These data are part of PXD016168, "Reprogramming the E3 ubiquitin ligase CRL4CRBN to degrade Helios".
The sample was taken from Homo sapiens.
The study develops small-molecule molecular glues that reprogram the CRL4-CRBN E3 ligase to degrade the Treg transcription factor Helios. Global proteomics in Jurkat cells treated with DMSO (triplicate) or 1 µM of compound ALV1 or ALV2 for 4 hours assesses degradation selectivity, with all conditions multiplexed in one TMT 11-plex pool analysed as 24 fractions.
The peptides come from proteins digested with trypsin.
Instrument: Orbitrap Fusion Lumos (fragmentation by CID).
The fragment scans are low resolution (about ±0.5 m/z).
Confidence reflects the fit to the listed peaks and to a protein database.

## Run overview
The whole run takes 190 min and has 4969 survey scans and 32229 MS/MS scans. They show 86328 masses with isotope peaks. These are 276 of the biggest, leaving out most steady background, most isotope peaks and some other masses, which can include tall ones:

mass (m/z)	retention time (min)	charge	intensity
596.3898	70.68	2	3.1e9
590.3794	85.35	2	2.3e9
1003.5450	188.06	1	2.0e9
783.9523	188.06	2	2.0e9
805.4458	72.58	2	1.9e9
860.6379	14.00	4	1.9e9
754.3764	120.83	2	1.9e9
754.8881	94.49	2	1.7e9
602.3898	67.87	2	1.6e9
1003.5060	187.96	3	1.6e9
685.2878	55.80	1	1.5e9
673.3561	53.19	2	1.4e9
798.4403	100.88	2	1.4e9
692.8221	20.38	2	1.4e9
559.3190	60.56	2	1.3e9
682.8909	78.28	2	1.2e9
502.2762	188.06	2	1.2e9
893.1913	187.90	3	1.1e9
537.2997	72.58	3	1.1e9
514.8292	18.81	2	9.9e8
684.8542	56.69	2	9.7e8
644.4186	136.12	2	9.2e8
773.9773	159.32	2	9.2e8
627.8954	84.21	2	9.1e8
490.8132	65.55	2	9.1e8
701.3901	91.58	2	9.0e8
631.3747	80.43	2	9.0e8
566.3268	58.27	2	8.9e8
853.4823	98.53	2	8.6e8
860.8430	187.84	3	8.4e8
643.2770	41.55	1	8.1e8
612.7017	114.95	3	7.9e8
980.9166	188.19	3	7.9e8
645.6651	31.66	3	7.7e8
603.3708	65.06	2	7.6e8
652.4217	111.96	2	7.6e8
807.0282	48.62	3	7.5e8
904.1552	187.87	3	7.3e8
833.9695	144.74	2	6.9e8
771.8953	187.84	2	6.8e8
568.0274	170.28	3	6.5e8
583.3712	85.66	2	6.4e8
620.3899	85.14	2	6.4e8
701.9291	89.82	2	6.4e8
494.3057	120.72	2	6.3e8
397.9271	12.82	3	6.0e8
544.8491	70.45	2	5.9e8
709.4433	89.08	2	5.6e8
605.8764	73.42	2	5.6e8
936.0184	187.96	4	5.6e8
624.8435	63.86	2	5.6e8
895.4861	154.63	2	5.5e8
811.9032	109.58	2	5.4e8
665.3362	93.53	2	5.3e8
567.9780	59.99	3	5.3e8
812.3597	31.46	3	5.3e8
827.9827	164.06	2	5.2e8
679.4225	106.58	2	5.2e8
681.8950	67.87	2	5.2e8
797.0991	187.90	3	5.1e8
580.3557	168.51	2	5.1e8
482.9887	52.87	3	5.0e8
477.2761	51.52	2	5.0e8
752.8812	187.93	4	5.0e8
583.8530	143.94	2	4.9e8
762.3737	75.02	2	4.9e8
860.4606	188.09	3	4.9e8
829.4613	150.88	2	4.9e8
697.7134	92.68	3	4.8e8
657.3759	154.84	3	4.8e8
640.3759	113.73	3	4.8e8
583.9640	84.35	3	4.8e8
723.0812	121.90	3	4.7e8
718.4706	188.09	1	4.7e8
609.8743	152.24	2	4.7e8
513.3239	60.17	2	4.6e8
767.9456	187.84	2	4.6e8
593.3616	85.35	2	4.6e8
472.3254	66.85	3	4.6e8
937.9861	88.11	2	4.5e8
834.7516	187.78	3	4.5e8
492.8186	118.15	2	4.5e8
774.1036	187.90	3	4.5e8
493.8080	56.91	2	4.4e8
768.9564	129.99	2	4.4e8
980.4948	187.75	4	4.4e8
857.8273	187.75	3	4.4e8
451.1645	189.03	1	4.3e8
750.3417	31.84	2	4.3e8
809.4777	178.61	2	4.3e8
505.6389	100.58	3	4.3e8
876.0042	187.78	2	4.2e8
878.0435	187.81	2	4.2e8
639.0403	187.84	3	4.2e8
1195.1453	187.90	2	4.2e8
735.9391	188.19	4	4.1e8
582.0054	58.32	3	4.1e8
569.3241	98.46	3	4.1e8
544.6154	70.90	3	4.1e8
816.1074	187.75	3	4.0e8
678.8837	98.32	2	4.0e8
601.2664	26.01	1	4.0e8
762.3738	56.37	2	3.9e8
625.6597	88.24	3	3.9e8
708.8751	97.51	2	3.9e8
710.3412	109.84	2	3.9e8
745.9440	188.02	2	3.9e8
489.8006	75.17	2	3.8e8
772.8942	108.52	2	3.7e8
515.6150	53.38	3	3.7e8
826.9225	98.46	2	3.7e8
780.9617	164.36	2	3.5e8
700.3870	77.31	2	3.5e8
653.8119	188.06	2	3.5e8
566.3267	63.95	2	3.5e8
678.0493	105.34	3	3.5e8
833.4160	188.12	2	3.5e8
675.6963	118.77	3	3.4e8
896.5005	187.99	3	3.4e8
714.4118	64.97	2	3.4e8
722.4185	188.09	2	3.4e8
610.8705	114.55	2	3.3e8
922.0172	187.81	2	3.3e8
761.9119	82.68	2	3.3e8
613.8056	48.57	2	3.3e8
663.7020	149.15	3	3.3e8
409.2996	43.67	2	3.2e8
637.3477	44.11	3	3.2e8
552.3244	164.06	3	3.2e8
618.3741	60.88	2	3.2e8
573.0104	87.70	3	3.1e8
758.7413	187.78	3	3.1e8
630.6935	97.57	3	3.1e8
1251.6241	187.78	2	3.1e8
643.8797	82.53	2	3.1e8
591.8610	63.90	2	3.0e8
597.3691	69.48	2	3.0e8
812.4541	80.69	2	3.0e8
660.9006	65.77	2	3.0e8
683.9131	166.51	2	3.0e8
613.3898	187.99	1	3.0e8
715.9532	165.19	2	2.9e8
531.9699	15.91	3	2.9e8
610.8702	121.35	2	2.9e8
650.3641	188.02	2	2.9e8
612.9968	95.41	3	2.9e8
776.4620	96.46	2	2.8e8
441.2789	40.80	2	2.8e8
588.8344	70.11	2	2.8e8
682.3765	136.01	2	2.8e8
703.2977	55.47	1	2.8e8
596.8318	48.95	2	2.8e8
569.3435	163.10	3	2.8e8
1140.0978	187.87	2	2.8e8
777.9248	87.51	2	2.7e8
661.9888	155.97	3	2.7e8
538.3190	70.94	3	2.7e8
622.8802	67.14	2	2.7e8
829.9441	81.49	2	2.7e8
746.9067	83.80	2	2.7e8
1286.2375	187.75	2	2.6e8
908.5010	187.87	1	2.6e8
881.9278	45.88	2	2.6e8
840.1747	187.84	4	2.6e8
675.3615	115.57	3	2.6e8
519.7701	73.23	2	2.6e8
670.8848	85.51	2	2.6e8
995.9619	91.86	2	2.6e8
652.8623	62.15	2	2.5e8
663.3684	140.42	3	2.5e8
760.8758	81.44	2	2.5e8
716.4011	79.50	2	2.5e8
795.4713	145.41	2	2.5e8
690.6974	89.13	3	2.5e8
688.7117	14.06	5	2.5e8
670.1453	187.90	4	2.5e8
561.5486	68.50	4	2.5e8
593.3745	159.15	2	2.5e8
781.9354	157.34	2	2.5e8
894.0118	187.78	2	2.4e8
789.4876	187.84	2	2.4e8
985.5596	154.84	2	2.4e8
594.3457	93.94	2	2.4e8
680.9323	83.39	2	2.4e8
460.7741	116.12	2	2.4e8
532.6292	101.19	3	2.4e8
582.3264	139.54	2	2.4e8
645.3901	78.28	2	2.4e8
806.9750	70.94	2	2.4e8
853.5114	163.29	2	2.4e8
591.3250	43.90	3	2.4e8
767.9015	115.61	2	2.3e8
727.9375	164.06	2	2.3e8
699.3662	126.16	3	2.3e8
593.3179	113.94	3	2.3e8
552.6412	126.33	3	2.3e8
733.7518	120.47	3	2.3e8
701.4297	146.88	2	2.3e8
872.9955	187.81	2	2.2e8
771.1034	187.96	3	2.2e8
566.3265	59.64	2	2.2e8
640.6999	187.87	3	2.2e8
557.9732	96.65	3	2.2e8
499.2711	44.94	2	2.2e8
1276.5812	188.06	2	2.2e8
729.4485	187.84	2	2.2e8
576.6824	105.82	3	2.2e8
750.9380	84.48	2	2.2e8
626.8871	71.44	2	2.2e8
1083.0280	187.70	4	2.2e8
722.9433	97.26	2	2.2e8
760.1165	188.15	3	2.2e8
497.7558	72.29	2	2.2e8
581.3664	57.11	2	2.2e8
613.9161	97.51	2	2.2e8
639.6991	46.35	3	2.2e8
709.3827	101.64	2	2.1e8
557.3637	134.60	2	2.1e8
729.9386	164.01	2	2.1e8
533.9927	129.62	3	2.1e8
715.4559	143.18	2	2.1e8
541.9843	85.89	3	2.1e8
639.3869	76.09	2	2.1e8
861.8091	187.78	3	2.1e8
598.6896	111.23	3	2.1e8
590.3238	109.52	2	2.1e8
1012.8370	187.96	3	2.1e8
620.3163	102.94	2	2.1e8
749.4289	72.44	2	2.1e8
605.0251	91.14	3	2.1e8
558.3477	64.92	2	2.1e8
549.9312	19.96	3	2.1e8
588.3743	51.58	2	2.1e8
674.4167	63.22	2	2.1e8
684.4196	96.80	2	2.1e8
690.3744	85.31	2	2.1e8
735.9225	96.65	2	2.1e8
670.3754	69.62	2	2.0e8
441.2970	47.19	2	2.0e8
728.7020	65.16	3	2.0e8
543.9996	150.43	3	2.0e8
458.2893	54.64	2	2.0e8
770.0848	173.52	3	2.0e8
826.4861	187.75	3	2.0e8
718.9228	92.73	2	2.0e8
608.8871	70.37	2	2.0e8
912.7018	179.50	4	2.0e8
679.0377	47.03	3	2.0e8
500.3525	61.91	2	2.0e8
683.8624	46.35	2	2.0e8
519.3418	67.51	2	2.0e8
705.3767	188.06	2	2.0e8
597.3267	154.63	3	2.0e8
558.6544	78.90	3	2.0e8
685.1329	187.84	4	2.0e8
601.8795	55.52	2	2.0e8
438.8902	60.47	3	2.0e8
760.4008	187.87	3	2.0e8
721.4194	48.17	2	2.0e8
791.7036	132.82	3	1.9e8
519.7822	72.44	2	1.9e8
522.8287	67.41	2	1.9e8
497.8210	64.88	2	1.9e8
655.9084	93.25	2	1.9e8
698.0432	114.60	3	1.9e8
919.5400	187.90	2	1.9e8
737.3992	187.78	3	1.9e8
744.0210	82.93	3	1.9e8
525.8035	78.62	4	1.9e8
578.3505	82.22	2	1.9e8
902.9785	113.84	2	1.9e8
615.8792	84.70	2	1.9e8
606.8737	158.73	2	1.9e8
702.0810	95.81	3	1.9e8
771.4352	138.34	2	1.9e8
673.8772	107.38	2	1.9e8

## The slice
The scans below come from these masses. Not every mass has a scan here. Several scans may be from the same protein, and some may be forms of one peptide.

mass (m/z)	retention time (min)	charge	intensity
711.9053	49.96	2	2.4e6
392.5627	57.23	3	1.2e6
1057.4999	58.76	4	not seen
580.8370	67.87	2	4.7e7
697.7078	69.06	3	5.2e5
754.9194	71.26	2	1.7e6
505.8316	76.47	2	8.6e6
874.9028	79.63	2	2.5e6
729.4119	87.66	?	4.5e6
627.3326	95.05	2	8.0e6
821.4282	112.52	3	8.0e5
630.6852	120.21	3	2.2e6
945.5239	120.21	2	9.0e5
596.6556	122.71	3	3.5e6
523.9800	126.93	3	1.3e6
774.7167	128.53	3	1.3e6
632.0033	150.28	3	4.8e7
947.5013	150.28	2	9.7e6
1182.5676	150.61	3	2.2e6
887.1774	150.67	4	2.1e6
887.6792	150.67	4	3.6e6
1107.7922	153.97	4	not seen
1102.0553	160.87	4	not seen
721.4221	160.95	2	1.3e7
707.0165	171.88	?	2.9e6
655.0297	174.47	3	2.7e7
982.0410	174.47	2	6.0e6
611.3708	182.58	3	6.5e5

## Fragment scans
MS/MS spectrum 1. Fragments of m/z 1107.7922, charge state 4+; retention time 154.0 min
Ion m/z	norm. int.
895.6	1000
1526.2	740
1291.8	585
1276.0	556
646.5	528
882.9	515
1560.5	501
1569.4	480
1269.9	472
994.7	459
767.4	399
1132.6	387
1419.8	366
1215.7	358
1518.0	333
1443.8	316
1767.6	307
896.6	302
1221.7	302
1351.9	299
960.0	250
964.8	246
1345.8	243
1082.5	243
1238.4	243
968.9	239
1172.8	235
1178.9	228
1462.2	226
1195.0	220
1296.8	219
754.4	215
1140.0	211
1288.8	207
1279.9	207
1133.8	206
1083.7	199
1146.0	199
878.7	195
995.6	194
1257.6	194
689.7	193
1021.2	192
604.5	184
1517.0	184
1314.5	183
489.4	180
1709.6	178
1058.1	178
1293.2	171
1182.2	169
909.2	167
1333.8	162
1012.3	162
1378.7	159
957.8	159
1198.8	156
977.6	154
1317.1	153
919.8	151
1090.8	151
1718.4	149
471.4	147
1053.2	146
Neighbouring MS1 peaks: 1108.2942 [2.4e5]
Interpretation: TAQALAQLAAQHSQSGSTTTSSWDM(ox)GSTTQSPSLVQYDLK(tmt)
Conf.: probable, 90%
Alternatives: n/a
Source protein: Ubiquitin-associated protein 2-like (UBAP2L, Q14157)
Labelled peaks: y2-18 471.4, y2 489.4, y3 604.5, b13^2 or y9^2 646.5, y4 767.4, y5 895.6, y5+i 896.6, b20^2 or y6-17 977.6, y6 994.7, y6+i 995.6, b21-18^2 1012.3, b21^2 1021.2, y17^2 1058.1, y20^2 1238.4, b25-18^2 or y21-18^2 1279.9, y21^2 or b25^2 1288.8, b13 or y9 1291.8, b26^2 1317.1, b27-18^2 1351.9, y10 1378.7, b14 1419.8, b30^2 1526.2, b31-18^2 or y27-18^2 1560.5, y27^2 or b31^2 1569.4, b35^2 1767.6

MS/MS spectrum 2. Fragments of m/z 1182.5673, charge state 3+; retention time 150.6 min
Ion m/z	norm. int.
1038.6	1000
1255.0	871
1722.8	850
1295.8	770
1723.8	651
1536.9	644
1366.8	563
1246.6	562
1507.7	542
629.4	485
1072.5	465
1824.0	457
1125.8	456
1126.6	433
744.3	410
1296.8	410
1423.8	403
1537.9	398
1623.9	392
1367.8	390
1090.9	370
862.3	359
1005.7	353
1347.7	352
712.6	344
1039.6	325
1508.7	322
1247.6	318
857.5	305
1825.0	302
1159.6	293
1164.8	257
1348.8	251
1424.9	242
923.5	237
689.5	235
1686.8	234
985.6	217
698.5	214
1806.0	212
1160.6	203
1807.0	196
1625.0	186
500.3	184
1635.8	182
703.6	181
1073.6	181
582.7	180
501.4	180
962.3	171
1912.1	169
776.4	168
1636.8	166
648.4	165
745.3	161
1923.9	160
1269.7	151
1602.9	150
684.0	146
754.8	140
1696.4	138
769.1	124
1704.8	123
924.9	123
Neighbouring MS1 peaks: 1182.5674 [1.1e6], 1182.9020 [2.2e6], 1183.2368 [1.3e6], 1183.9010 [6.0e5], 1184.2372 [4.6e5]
Interpretation: (tmt)-IGTSTSFDSGIAGLSSISQC(cam)TSSSQLDETSHR
Conf.: secure, 99%
Alternatives: n/a
Source protein: Kinesin-like protein KIF20A (KIF20A, O95235)
Labelled peaks: y4 500.3, y5 629.4, b11^2 648.4, b12^2 684.0, b5 689.5, y6 744.3, y6+i 745.3, b14^2 769.1, b6 776.4, y7 857.5, b7 923.5, y17^2 962.3, y8 985.6, y18^2 1005.7, b8 1038.6, b8+i 1039.6, y9 1072.5, y9+i 1073.6, y20^2 1090.9, b9 or y21^2 1125.8, y10 1159.6, y10+i 1160.6, y11 1246.6, y11+i 1247.6, y24^2 1255.0, b11 1295.8, b11+i 1296.8, y12 1347.7, b12 1366.8, b12+i 1367.8, b13 1423.8, b13+i 1424.9, y13 1507.7, y13+i 1508.7, b14 1536.9, b14+i 1537.9, b15 1623.9, b15+i 1625.0, y14 1635.8, y14+i 1636.8, y15-18 1704.8, y15 1722.8, y15+i 1723.8, b17-18 1806.0, b17-18+i 1807.0, b17 1824.0, b17+i 1825.0

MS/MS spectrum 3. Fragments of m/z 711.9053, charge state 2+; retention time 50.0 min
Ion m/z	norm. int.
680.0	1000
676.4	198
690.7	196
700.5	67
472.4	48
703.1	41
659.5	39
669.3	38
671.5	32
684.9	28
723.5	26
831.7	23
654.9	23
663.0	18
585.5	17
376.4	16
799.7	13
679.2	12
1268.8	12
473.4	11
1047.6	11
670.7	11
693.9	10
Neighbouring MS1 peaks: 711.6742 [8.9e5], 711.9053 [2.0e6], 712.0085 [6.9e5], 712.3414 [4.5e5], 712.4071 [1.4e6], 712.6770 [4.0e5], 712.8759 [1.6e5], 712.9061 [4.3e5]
Interpretation: (tmt)-NQIDM(ox)SLK(tmt)
Conf.: probable, 85%
Alternatives: another sequence or form, outside chance, 15%
Source protein: Glomulin (GLMN, Q92990)
Labelled peaks: y1 376.4, b3 585.5, b4 700.5, precursor-18^2 703.1, y4 723.5, b7 1047.6

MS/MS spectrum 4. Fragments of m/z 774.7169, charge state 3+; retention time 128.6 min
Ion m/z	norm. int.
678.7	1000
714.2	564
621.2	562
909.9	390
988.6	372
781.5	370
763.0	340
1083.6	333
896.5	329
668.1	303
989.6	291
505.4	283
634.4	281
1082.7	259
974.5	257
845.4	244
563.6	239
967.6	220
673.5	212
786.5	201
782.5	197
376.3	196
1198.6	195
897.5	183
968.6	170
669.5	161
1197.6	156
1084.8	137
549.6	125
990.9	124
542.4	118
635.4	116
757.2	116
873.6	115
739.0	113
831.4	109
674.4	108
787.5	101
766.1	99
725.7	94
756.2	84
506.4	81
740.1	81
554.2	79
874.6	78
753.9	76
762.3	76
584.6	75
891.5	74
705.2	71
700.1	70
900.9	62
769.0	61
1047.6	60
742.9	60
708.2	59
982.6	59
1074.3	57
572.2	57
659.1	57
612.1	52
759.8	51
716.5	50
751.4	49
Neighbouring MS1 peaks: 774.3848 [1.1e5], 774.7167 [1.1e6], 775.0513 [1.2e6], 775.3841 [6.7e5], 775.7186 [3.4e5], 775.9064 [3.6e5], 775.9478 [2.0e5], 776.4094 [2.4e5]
Interpretation: (tmt)-LAQMISDHN(deam)DADFEEK(tmt)
Conf.: secure, 98%
Alternatives: n/a
Source protein: Ubiquitin-associated protein 2-like (UBAP2L, Q14157)
Labelled peaks: y1 376.3, y2 505.4, y2+i 506.4, b3 542.4, b8^2 563.6, b9^2 621.2, y3 634.4, y3+i 635.4, y9-18^2 659.1, y9^2 668.1, b10-18^2 669.5, b4 673.5, b4+i 674.4, b10^2 678.7, b11^2 714.2, y10-18^2 716.5, y10^2 725.7, y4 781.5, y4+i 782.5, b5 786.5, b5+i 787.5, b6 873.6, b6+i 874.6, y5 896.5, y5+i 897.5, b14^2 909.9, y6 967.6, y6+i 968.6, b7 988.6, b7+i 989.6, y15^2 990.9, y7 1082.7, y8 1197.6

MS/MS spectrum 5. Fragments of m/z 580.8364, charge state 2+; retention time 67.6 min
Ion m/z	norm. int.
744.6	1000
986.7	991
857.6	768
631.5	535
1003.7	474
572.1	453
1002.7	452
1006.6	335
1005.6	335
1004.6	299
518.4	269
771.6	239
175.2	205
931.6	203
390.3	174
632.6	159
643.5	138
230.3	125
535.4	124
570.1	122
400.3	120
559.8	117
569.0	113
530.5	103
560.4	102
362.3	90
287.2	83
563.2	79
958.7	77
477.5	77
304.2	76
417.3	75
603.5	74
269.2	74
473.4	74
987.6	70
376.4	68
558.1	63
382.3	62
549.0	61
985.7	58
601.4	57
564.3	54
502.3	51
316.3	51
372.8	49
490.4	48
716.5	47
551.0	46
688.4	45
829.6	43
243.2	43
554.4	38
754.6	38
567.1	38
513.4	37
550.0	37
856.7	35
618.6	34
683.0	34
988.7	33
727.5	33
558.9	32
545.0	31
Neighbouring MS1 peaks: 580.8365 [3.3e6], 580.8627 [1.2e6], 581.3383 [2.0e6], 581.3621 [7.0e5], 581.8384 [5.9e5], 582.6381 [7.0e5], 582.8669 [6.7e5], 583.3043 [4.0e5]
Interpretation: (tmt)-C(cam)QLLLER
Conf.: secure, 99%
Alternatives: n/a
Source protein: Exportin-7 (XPO7, Q9UIA9)
Labelled peaks: y1 175.2, y2-17 287.2, y2 304.2, a1 362.3, b1 390.3, y3-17 400.3, y3 417.3, a2 490.4, y4-17 513.4, b2 518.4, y4 530.5, precursor-18^2 572.1, a3 603.5, b3 631.5, b3+i 632.6, y5 643.5, a4 716.5, b4-17 727.5, b4 744.6, y6-17 754.6, y6 771.6, b5 857.6, a6 958.7, b6 986.7, b6+i 987.6

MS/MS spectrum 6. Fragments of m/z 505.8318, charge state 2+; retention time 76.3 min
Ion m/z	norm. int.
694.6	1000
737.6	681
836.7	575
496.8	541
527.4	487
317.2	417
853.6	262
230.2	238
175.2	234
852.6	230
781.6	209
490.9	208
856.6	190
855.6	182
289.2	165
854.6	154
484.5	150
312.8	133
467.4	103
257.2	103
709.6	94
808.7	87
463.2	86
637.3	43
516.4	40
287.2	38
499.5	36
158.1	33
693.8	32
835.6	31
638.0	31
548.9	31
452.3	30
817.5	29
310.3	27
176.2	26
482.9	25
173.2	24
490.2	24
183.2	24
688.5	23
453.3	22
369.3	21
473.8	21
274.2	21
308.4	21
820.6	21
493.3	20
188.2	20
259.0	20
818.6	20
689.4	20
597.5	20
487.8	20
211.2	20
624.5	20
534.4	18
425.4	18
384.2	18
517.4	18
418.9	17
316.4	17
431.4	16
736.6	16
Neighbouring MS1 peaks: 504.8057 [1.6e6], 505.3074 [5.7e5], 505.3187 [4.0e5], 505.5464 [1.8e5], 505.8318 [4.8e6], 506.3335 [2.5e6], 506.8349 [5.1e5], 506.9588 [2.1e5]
Interpretation: (tmt)-SPLPIVR
Conf.: secure, 99%
Alternatives: n/a
Source protein: Condensin complex subunit 1 (NCAPD2, Q15021)
Labelled peaks: y1 175.2, y2-17 257.2, y2 274.2, a1 289.2, b1 317.2, y3-18 369.3, y4-17 467.4, y4 484.5, precursor-18^2 496.8, a3 499.5, b3 527.4, b4 624.5, y6 694.6, a5 709.6, b5 737.6, a6 808.7, b6 836.7

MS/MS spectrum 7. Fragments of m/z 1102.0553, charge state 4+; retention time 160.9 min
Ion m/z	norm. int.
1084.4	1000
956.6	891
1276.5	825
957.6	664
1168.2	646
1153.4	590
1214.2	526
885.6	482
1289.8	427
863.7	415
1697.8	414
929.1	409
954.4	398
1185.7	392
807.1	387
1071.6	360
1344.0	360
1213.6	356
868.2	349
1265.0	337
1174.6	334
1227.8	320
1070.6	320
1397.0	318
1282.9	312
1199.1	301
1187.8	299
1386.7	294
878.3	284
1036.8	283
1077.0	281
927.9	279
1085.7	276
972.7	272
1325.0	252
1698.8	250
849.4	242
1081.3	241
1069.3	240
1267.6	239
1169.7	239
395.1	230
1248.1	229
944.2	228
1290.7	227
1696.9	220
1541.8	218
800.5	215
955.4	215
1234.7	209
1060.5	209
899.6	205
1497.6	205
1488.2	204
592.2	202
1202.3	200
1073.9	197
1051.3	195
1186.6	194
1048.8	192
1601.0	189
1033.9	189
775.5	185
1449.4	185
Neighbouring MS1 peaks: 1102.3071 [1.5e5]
Interpretation: (tmt)-C(cam)SDAAGYPHATHDLEGPPLDAYSIQGQHTISPLDLAK(tmt) as its M+1 isotope
Conf.: favoured, 75%
Alternatives: (tmt)-C(cam)SDAAGYPHATHDLEGPPLDAYSIQ(deam)GQHTISPLDLAK(tmt), outside chance, 5%; another sequence or form, outside chance, 20%
A deamidated peptide is hard to tell from a heavier isotope of the unmodified one.
Source protein: Poly(rC)-binding protein 1 (PCBP1, Q15365), if the peptide is right
Labelled peaks for the first candidate: b3 592.2, b13^2 807.1, b14^2 863.7, y6 885.6, b15^2 927.9, b7 954.4, b7+i 955.4, b16^2 956.6, y7 972.7, b8 1051.3, b28^3 1073.9, y8 1085.7, y9-17 1169.7, y20^2 1199.1, y33^3 1248.1, b36^3 1344.0, y24^2 1397.0, b12 1497.6

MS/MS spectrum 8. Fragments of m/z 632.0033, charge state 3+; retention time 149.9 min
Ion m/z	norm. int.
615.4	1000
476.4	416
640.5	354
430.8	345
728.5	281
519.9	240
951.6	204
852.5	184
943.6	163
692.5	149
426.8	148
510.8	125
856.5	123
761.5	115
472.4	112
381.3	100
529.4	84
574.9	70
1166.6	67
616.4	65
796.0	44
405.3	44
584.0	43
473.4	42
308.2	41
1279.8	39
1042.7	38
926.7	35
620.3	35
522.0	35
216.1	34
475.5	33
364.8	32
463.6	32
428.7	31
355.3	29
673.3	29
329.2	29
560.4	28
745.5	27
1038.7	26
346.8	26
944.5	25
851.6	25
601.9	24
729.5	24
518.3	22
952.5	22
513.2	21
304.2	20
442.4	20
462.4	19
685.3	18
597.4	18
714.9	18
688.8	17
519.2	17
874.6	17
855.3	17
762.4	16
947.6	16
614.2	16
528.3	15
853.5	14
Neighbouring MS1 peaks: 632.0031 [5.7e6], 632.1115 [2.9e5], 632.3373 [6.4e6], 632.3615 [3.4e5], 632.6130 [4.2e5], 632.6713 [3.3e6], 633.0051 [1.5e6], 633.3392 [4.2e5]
Interpretation: (tmt)-DLAYC(cam)VSQLPLTER
Conf.: secure, 99%
Alternatives: n/a
Source protein: Condensin complex subunit 1 (NCAPD2, Q15021)
Labelled peaks: y2 304.2, y5^2 308.2, y6^2 364.8, y3 405.3, b5^2 426.8, y8^2 472.4, b6^2 476.4, b7-18^2 510.8, y4 518.3, b7^2 519.9, y9^2 522.0, b3 529.4, b8-18^2 574.9, b8^2 584.0, y10^2 601.9, y5 615.4, y5+i 616.4, b9^2 640.5, b4 692.5, y6 728.5, y6+i 729.5, b11^2 745.5, b12^2 796.0, b13-18^2 851.6, b5 852.5, b5+i 853.5, y7 856.5, y8 943.6, y8+i 944.5, b6 951.6, b6+i 952.5, b7 1038.7, y9 1042.7, b8 1166.6, b9 1279.8

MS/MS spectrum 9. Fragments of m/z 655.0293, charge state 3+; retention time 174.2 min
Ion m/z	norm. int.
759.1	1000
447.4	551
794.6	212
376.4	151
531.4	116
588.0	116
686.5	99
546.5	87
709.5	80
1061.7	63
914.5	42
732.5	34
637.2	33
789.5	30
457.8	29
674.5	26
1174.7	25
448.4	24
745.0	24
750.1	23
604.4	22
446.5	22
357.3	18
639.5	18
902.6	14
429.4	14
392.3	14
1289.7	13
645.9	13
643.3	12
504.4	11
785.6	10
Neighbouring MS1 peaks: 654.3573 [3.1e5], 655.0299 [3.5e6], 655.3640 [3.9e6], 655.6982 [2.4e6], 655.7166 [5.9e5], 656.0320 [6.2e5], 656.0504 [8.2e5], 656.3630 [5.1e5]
Interpretation: (tmt)-NDLNPMFLDQVAK(tmt)
Conf.: secure, 99%
Alternatives: n/a
Source protein: Phospholipase A-2-activating protein (PLAA, Q9Y263)
Labelled peaks: y1 376.4, y2-18 429.4, y2 447.4, y2+i 448.4, b6^2 457.8, b7^2 531.4, y3 546.5, b8^2 588.0, y4 674.5, b4 686.5, b10^2 709.5, b11-18^2 750.1, b11^2 759.1, y5 789.5, b12^2 794.6, y6 902.6, b6 914.5, b7 1061.7, b8 1174.7, b9 1289.7

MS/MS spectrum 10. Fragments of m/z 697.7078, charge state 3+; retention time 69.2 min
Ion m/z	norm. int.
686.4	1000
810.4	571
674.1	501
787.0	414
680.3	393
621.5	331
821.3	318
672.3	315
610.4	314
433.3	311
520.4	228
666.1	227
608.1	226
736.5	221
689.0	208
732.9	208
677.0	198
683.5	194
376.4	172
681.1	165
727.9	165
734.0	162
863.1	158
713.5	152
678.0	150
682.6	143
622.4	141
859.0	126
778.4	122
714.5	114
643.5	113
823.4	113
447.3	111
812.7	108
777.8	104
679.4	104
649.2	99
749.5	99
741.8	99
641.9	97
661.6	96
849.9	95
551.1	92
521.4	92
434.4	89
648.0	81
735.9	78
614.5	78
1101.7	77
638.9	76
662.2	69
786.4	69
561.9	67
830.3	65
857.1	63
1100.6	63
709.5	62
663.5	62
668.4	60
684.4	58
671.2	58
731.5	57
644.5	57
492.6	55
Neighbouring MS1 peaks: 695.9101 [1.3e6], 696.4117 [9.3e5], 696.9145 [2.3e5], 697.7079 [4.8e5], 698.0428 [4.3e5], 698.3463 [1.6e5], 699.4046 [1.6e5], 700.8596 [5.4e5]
Interpretation: (tmt)-IGDVVGSS(fo)GANQQTSGK(tmt)
Conf.: uncertain, 55%
Alternatives: (tmt)-IGDVVGS(fo)SGANQQTSGK(tmt), outside chance, 30%; another sequence or form, outside chance, 15%
The site of the modification is ambiguous.
Source protein: Phospholipase A-2-activating protein (PLAA, Q9Y263)
Labelled peaks for the first candidate: y1 376.4, y2 433.3, y2+i 434.4, y3 520.4, y3+i 521.4, b10^2 551.1, b11^2 608.1, b4 614.5, y4 621.5, y4+i 622.4, y11^2 661.6, b12^2 672.3, b5 713.5, y5-18 731.5, b13^2 735.9, y5 749.5, b14^2 786.4, b15^2 830.3, b10 1100.6, y9-18 1101.7

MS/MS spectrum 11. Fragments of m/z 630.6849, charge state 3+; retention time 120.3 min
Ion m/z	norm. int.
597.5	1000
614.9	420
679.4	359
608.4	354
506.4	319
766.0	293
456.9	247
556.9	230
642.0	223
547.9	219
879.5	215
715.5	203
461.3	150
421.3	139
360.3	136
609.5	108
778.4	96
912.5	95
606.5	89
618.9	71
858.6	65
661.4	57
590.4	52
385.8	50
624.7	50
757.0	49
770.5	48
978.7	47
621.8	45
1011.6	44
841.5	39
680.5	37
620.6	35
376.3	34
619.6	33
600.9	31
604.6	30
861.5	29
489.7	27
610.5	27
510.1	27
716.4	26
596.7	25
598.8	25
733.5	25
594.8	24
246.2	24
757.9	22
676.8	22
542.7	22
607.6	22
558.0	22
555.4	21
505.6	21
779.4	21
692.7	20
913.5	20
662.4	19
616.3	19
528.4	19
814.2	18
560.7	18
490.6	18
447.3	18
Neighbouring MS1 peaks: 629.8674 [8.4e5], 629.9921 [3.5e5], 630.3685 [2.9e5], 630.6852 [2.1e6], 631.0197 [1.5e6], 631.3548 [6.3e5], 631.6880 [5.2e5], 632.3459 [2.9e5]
Interpretation: (tmt)-LAGAGGGGAAVTVAFTNAR
Conf.: secure, 99%
Alternatives: n/a
Source protein: Peroxisomal ATPase PEX1 (PEX1, O43933)
Labelled peaks: y2 246.2, y3 360.3, b9^2 421.3, b10^2 456.9, y4 461.3, b11^2 506.4, b12-18^2 547.9, b12^2 556.9, y5-18 590.4, b13-18^2 597.5, b13^2 606.5, y5 608.4, y5+i 609.5, b14^2 642.0, y6-18 661.4, y6-18+i 662.4, y6 679.4, y6+i 680.5, b15^2 715.5, b16-18^2 757.0, b8 770.5, y7 778.4, y7+i 779.4, b9 841.5, b18^2 858.6, y8-18 861.5, y8 879.5, b10 912.5, b10+i 913.5, y9 978.7, b11 1011.6

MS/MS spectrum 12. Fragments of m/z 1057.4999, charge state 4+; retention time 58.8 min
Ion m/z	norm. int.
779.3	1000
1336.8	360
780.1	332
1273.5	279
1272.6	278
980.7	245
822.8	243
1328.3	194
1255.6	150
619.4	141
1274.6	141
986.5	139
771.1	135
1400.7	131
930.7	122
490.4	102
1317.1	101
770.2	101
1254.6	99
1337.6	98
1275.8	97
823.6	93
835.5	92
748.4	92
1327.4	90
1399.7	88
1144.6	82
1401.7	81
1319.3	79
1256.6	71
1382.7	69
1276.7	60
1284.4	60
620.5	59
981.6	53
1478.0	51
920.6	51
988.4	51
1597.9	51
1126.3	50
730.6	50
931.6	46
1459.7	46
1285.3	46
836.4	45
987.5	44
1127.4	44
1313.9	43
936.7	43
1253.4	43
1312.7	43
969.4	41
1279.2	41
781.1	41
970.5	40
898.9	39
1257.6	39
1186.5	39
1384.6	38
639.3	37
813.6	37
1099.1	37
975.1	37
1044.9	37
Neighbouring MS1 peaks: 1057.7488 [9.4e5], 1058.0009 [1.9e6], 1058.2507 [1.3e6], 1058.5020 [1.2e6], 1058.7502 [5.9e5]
Interpretation: NVQQDNSEAGTQPQVQTDAQQTSQSPPSPELTSEENK(tmt)
Conf.: probable, 90%
Alternatives: n/a
Source protein: Heat shock protein 105 kDa (HSPH1, Q92598)
Labelled peaks: y2 490.4, y3 619.4, y3+i 620.5, y4 748.4, y12^2 779.3, y13^2 822.8, y5 835.5, y5+i 836.4, y6 936.7, b9-17 969.4, y16^2 980.7, b9 986.5, b9+i 987.5, b11 1144.6, b12-18 1254.6, b12-17 1255.6, b12-17+i 1256.6, b12 1272.6, b12+i 1273.5, y9 1275.8, y9+i 1276.7, b25-18^2 1327.4, b26^2 1384.6, y11 1459.7

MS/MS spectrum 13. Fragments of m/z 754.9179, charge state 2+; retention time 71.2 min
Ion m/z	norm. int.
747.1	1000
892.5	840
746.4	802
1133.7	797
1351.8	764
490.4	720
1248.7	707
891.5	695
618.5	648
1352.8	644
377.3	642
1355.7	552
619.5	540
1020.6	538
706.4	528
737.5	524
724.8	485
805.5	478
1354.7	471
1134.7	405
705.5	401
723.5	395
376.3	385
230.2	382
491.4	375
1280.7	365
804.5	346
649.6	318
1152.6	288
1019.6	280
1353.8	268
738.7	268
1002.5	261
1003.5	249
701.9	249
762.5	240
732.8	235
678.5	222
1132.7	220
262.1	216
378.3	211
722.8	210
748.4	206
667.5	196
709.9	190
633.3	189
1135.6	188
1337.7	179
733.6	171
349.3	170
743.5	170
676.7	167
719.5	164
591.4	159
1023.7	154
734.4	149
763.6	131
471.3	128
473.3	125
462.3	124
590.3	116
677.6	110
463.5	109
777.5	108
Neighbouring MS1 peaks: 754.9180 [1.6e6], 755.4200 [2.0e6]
Interpretation: (tmt)-FLQSGPC(cam)NK(tmt)
Conf.: secure, 99%
Alternatives: n/a
Source protein: Bromodomain and WD repeat-containing protein 3 (BRWD3, Q6RI45)
Labelled peaks: a1 349.3, y1 376.3, b1 377.3, b1+i 378.3, a2 462.3, y2 or b2 490.4, a3 590.3, b3 618.5, y3-17 633.3, b4 705.5, b5 762.5, b5+i 763.6, y5 804.5, y6 891.5, b7-17 or y7-17 1002.5, y7 or b7 1019.6, y8 1132.7, b8 1133.7, b8+i 1134.7

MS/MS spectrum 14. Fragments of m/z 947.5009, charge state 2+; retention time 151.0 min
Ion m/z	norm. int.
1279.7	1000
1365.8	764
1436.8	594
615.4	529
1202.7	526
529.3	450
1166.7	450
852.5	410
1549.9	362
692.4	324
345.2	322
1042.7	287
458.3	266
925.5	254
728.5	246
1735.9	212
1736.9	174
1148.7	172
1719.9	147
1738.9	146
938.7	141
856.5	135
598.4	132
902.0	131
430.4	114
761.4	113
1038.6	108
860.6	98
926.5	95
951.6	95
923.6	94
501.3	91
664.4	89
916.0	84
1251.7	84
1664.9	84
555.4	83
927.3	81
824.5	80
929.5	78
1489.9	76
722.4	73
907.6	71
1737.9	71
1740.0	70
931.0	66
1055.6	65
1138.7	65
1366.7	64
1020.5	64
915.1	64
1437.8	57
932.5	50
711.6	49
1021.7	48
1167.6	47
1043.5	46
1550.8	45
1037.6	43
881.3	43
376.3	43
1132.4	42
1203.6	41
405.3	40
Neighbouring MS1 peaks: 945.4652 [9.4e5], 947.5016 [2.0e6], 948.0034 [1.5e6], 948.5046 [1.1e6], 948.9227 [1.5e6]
The same neutral mass as scan 8, in a different charge state. Shared peaks include scan 8's b7, b8, b9, y3, y5, y6, y7 and y9.
Interpretation: (tmt)-DLAYC(cam)VSQLPLTER
Conf.: secure, 99%
Alternatives: n/a
Source protein: Condensin complex subunit 1 (NCAPD2, Q15021)
Labelled peaks: b1 345.2, y3 405.3, a2 430.4, b2 458.3, y4-17 or a3 501.3, b3 529.3, y5-17 598.4, y5 615.4, a4 664.4, b4 692.4, y6 728.5, a5 824.5, b5 852.5, y7 856.5, a6 923.6, y8-18 925.5, precursor-18^2 938.7, b6 951.6, b7-18 1020.5, b7 1038.6, y9 1042.7, y9+i 1043.5, a8 1138.7, b8-18 1148.7, b8 1166.7, b8+i 1167.6, y10 1202.7, y10+i 1203.6, a9 1251.7, b9 1279.7, y11 1365.8, y11+i 1366.7, y12 1436.8, y12+i 1437.8, b11 1489.9, y13 1549.9, y13+i 1550.8, b13 1719.9

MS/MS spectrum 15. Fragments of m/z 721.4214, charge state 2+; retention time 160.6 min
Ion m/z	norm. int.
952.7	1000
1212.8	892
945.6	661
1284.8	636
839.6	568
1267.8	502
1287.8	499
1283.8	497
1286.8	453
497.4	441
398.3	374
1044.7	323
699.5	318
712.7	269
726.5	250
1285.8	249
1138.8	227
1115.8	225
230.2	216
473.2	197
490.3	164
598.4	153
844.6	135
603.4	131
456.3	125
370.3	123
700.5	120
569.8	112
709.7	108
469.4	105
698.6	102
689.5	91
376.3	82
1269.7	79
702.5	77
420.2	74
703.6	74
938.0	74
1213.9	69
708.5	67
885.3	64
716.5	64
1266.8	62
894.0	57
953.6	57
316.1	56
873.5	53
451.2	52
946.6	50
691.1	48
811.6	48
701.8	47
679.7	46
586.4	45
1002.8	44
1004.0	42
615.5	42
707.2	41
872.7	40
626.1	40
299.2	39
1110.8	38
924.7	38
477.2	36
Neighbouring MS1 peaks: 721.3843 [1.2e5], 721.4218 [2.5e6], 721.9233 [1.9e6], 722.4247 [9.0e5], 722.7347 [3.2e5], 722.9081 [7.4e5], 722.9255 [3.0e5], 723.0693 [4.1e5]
Interpretation: (tmt)-PAVTQLLWER
Conf.: secure, 99%
Alternatives: n/a
Source protein: Condensin complex subunit 1 (NCAPD2, Q15021)
Labelled peaks: a1 299.2, a2 370.3, b2 398.3, a3 469.4, y3-17 or y7^2 473.2, y3 490.3, b3 497.4, y4-17 586.4, b4 598.4, y4 603.4, a5 or y5-18 698.6, b5-18 708.5, precursor-18^2 712.7, y5 716.5, b5 726.5, a6 811.6, b6 839.6, y6 844.6, a7 924.7, y7 945.6, y7+i 946.6, b7 952.7, b7+i 953.6, y8 1044.7, a8 1110.8, y9 1115.8, b8 1138.8, b9 1267.8

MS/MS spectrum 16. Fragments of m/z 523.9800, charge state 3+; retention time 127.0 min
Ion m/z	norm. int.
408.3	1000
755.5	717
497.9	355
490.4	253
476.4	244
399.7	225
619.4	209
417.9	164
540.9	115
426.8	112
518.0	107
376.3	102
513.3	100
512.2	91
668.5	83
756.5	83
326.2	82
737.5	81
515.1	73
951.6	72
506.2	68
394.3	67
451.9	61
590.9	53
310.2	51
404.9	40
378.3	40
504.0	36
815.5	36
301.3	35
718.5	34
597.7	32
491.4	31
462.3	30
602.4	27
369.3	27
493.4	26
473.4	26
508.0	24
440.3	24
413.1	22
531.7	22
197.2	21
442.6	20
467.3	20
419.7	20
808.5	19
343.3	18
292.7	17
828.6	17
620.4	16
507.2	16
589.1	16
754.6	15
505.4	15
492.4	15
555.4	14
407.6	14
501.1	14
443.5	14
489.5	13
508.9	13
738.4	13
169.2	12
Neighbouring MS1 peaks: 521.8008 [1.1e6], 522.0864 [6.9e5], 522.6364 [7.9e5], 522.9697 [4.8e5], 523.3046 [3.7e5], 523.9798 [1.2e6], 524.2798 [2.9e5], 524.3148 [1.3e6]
Interpretation: (tmt)-LPDLSPVENK(tmt)
Conf.: secure, 99%
Alternatives: n/a
Source protein: Protein PRRC2C (PRRC2C, Q9Y520)
Labelled peaks: y3^2 310.2, b5-18^2 369.3, y1 376.3, b5^2 378.3, y5^2 408.3, b6-18^2 417.9, b6^2 426.8, b2 440.3, y6^2 451.9, b7-18^2 467.3, y2-17 473.4, b7^2 476.4, y2 490.4, y2+i 491.4, precursor-18^3 518.0, b8^2 540.9, y3-17 602.4, y3 619.4, y3+i 620.4, b4 668.5, y4 718.5, b5-18 737.5, b5-18+i 738.4, b5 755.5, b5+i 756.5, y5 815.5, b7 951.6

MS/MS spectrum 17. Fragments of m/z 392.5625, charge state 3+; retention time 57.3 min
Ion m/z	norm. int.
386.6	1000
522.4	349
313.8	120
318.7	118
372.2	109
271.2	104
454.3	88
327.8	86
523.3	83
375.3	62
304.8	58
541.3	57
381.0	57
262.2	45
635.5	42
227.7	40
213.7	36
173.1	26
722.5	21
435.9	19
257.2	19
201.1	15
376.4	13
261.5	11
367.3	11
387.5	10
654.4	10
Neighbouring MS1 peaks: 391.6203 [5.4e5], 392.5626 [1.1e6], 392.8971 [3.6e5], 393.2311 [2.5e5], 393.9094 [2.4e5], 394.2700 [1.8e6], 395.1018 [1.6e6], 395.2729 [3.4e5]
Interpretation: (tmt)-SHSIFSIR
Conf.: secure, 98%
Alternatives: n/a
Source protein: Kinesin-like protein KIF20A (KIF20A, O95235)
Labelled peaks: b2^2 227.7, y2-17 or b3^2 271.2, b4^2 327.8, y3 375.3, y3+i 376.4, precursor-18^3 386.6, b2 454.3, y4 522.4, b3 541.3, y5 635.5, b4 654.4, y6 722.5

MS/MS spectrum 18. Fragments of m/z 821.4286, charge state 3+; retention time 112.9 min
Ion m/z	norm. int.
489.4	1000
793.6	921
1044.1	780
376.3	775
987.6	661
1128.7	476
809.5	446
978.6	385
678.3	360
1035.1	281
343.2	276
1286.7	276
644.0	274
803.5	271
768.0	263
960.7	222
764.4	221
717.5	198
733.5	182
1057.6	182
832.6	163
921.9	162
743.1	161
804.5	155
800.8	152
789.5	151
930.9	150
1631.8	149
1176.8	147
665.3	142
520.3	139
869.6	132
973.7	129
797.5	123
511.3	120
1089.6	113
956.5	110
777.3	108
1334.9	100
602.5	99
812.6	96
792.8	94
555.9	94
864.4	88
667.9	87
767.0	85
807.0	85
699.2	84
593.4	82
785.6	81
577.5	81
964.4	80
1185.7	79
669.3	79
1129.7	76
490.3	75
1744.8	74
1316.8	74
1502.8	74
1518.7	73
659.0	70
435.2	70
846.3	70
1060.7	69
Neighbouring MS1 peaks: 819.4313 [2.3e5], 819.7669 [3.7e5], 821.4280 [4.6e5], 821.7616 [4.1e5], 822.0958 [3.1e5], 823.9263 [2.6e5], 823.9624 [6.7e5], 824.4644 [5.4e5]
Interpretation: (tmt)-LPGQDESTAGTSEQN(deam)DILK(tmt)
Conf.: probable, 95%
Alternatives: n/a
Source protein: Protein PRRC2C (PRRC2C, Q9Y520)
Labelled peaks: b1 343.2, y1 376.3, b6^2 435.2, y2 489.4, y2+i 490.3, b9-18^2 555.9, b10^2 593.4, y3 602.5, b11^2 644.0, y10-18^2 659.0, y10^2 667.9, b12-18^2 678.3, y4 717.5, b13-18^2 743.1, y13^2 797.5, b14-18^2 807.0, y5 832.6, b15-18^2 864.4, b6 869.6, b16-18^2 921.9, b16^2 930.9, b7 956.5, y6 960.7, b17-18^2 978.6, b17^2 987.6, b18-18^2 1035.1, b18^2 1044.1, b8 1057.6, y18^2 1060.7, y7 1089.6, b9 1128.7, b9+i 1129.7, y8 1176.8, b10 1185.7, b11 1286.7, y10-18 1316.8, y10 1334.9, b13 1502.8

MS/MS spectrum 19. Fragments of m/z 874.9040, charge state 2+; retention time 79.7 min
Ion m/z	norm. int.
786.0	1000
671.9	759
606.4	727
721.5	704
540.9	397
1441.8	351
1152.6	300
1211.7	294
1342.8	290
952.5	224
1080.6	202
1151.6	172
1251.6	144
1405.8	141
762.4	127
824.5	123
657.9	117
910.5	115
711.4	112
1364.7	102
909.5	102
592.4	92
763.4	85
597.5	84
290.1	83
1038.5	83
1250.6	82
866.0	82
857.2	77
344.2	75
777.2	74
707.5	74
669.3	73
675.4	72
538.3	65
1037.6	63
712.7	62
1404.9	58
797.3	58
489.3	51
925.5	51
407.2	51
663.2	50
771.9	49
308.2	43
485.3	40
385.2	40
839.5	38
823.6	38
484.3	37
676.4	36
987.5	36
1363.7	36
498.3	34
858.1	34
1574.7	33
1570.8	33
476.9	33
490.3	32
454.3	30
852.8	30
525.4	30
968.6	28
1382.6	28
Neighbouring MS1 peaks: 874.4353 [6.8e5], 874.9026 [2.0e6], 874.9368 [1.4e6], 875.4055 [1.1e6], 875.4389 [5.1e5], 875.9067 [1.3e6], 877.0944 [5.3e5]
Interpretation: (tmt)-HSAGELQQMMVEC(cam)
Conf.: secure, 99%
Alternatives: n/a
Source protein: Carnitine O-palmitoyltransferase 2, mitochondrial (CPT2, P23786)
Labelled peaks: y2-18 290.1, y2 308.2, y3 407.2, b2 454.3, b7^2 476.9, b3 525.4, y4 538.3, b8^2 540.9, b9-18^2 597.5, b9^2 606.4, y5 669.3, b10^2 671.9, b5 711.4, b11^2 721.5, b12^2 786.0, y6 797.3, b6 824.5, precursor-18^2 866.0, y7 925.5, b7 952.5, y8 1038.5, b8 1080.6, b9 1211.7, b10 1342.8, y12-18 1364.7, y12 1382.6, b11 1441.8, b12 1570.8

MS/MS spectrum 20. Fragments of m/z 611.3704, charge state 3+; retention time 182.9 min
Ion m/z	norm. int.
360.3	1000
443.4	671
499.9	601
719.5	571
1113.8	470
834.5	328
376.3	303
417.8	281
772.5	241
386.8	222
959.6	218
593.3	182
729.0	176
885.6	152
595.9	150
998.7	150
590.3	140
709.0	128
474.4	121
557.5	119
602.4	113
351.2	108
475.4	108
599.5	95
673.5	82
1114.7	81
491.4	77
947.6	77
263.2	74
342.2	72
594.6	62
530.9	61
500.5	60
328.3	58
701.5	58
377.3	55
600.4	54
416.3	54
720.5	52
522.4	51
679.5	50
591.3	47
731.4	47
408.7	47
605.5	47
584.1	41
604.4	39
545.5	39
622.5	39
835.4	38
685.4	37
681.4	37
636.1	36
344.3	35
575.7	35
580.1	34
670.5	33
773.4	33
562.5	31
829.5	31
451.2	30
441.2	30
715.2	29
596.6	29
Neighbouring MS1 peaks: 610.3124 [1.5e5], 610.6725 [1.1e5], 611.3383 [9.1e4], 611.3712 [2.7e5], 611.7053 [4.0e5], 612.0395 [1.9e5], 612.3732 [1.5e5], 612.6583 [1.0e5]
Interpretation: (tmt)-TTIQVLLDPM(ox)VK(tmt)
Conf.: secure, 99%
Alternatives: n/a
Source protein: Peroxisomal ATPase PEX1 (PEX1, O43933)
Labelled peaks: y4^2 360.3, y1 376.3, y1+i 377.3, b5^2 386.8, y5^2 417.8, b6^2 443.4, y6^2 474.4, y2 475.4, b7^2 499.9, y7^2 530.9, b3 545.5, b8^2 557.5, y3-18 604.4, y3 622.5, b4 673.5, b10^2 679.5, y4 719.5, y4+i 720.5, b11^2 729.0, b5 772.5, b5+i 773.4, y5 834.5, y5+i 835.4, b6 885.6, y6 947.6, b7 998.7, b8 1113.8, b8+i 1114.7

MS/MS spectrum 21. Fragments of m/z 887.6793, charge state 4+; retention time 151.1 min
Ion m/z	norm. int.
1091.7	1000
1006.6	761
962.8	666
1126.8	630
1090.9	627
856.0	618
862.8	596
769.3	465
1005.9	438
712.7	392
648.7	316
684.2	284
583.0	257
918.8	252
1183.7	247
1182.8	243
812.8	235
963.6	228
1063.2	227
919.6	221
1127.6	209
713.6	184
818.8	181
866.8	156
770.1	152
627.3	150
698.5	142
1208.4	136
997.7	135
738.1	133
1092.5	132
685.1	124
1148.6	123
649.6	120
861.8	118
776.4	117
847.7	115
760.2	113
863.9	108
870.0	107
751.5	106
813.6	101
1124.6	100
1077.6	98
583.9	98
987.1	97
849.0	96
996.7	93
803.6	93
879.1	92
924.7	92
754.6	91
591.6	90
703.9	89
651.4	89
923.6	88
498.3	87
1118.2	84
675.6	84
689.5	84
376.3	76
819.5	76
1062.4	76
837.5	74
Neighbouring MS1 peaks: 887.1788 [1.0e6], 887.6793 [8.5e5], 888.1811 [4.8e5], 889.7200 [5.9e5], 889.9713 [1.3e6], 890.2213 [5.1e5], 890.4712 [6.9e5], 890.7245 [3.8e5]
Interpretation: (tmt)-IGTSTSFDSGIAGLSSISQC(cam)TSSSQLDETSHR as its M+2 isotope
Conf.: uncertain, 60%
Alternatives: (tmt)-IGTSTSFDSGIAGLSSISQC(cam)TSSSQ(deam)LDETSHR as its M+1 isotope, outside chance, 15%; (tmt)-IGTSTSFDSGIAGLSSISQ(deam)C(cam)TSSSQLDETSHR as its M+1 isotope, outside chance, 15%
A deamidated peptide is hard to tell from a heavier isotope of the unmodified one.
Source protein: Kinesin-like protein KIF20A (KIF20A, O95235)
Labelled peaks for the first candidate: b5 689.5, b13^2 712.7, b6 776.4, b16^2 856.0, b7 923.6, y18^2 1005.9, y19^2 1062.4, y20^2 1090.9, y22^2 1182.8

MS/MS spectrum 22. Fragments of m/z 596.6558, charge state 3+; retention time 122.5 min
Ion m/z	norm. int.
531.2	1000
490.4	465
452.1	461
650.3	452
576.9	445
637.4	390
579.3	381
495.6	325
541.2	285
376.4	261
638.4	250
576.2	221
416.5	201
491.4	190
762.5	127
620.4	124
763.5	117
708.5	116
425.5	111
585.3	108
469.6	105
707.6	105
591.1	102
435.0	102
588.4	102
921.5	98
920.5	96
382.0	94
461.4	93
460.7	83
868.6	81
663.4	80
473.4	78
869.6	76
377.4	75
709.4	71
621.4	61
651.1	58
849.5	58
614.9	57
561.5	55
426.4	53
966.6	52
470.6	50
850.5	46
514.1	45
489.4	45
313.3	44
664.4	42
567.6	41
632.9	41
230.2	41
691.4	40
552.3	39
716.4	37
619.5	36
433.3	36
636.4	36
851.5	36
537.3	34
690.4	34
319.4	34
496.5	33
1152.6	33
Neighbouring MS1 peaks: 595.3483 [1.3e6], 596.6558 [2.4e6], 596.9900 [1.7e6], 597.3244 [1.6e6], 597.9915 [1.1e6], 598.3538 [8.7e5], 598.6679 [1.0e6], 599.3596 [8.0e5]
Interpretation: (tmt)-SAFQVSAC(cam)AFNK(tmt)
Conf.: secure, 99%
Alternatives: n/a
Source protein: Heat shock protein 105 kDa (HSPH1, Q92598)
Labelled peaks: y3^2 319.4, y1 376.4, y1+i 377.4, b5^2 382.0, b6-18^2 416.5, b6^2 425.5, y5^2 435.0, b7-18^2 452.1, b7^2 460.7, y2-17 473.4, y2 490.4, y2+i 491.4, b8^2 541.2, b9^2 576.2, y3-18 619.5, y3-17 620.4, y3-17+i 621.4, y3 637.4, b10^2 650.3, b4 663.4, b4+i 664.4, y4-17 691.4, y4 708.5, b5 762.5, b6 849.5, y5 868.6, b7 920.5

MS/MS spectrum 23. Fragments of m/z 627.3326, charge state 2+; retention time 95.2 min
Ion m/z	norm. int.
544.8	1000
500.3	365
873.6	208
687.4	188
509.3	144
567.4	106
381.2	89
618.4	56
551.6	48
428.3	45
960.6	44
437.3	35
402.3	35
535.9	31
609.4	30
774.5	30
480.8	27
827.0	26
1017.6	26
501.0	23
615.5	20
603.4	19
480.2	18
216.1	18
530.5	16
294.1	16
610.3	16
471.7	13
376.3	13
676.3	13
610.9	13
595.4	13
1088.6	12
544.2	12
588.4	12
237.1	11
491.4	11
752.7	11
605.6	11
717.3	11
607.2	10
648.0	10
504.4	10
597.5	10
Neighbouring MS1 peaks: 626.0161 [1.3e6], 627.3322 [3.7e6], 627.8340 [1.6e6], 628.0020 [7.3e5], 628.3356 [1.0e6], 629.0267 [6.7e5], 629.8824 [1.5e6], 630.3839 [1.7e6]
Interpretation: (tmt)-EQTVSVSGAF
Conf.: secure, 99%
Alternatives: n/a
Source protein: Lysosome-associated membrane glycoprotein 2 (LAMP2, P13473)
Labelled peaks: y4 381.2, y6 567.4, precursor-18^2 618.4, b4 687.4, b5 774.5, b6 873.6, b7 960.6, b8 1017.6, b9 1088.6

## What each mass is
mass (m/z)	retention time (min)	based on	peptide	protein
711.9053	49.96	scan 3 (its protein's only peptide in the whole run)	(tmt)-NQIDM(ox)SLK(tmt)	GLMN (rests on one peptide)
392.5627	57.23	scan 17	(tmt)-SHSIFSIR	KIF20A
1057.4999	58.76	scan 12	NVQQDNSEAGTQPQVQTDAQQTSQSPPSPELTSEENK(tmt)	HSPH1
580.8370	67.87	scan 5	(tmt)-C(cam)QLLLER	XPO7
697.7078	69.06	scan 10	(tmt)-IGDVVGSS(fo)GANQQTSGK(tmt) (site uncertain)	PLAA
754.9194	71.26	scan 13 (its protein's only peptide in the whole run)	(tmt)-FLQSGPC(cam)NK(tmt)	BRWD3 (rests on one peptide)
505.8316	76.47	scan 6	(tmt)-SPLPIVR	NCAPD2
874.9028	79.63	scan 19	(tmt)-HSAGELQQMMVEC(cam)	CPT2
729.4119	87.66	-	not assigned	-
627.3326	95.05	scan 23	(tmt)-EQTVSVSGAF	LAMP2
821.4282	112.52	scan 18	(tmt)-LPGQDESTAGTSEQN(deam)DILK(tmt)	PRRC2C
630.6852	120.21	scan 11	(tmt)-LAGAGGGGAAVTVAFTNAR	PEX1
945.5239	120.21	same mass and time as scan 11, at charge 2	(tmt)-LAGAGGGGAAVTVAFTNAR	PEX1
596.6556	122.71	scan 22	(tmt)-SAFQVSAC(cam)AFNK(tmt)	HSPH1
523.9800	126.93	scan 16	(tmt)-LPDLSPVENK(tmt)	PRRC2C
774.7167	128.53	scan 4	(tmt)-LAQMISDHN(deam)DADFEEK(tmt)	UBAP2L
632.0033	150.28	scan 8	(tmt)-DLAYC(cam)VSQLPLTER	NCAPD2
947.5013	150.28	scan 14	(tmt)-DLAYC(cam)VSQLPLTER	NCAPD2
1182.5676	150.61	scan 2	(tmt)-IGTSTSFDSGIAGLSSISQC(cam)TSSSQLDETSHR	KIF20A
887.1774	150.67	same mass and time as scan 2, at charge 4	(tmt)-IGTSTSFDSGIAGLSSISQC(cam)TSSSQLDETSHR	KIF20A
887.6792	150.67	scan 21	(tmt)-IGTSTSFDSGIAGLSSISQC(cam)TSSSQLDETSHR as its M+2 isotope (uncertain)	KIF20A
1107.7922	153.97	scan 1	TAQALAQLAAQHSQSGSTTTSSWDM(ox)GSTTQSPSLVQYDLK(tmt)	UBAP2L
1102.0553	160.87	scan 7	(tmt)-C(cam)SDAAGYPHATHDLEGPPLDAYSIQGQHTISPLDLAK(tmt) as its M+1 isotope (uncertain)	PCBP1, if the peptide is right
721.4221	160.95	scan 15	(tmt)-PAVTQLLWER	NCAPD2
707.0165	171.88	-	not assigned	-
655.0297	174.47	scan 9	(tmt)-NDLNPMFLDQVAK(tmt)	PLAA
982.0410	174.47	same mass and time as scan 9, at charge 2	(tmt)-NDLNPMFLDQVAK(tmt)	PLAA
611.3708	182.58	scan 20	(tmt)-TTIQVLLDPM(ox)VK(tmt)	PEX1

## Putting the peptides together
- Scans 1 and 4: 2 peptides of Ubiquitin-associated protein 2-like (UBAP2L, Q14157). These scans cover residues 38-53 and 368-407 of its 1087 residues.
- Scans 2, 17 and 21: 2 peptides of Kinesin-like protein KIF20A (KIF20A, O95235). These scans cover residues 251-282 and 380-387 of its 890 residues.
- Scans 6, 8, 14 and 15: 3 peptides of Condensin complex subunit 1 (NCAPD2, Q15021). These scans cover residues 750-759, 1066-1072 and 1225-1238 of its 1401 residues.
- Scans 9 and 10: 2 peptides of Phospholipase A-2-activating protein (PLAA, Q9Y263). These scans cover residues 377-393 and 437-449 of its 795 residues.
- Scans 11 and 20: 2 peptides of Peroxisomal ATPase PEX1 (PEX1, O43933). These scans cover residues 7-25 and 526-537 of its 1283 residues.
- Scans 12 and 22: 2 peptides of Heat shock protein 105 kDa (HSPH1, Q92598). These scans cover residues 206-217 and 530-566 of its 858 residues.
- Scans 16 and 18: 2 peptides of Protein PRRC2C (PRRC2C, Q9Y520). These scans cover residues 197-215 and 2101-2110 of its 2896 residues.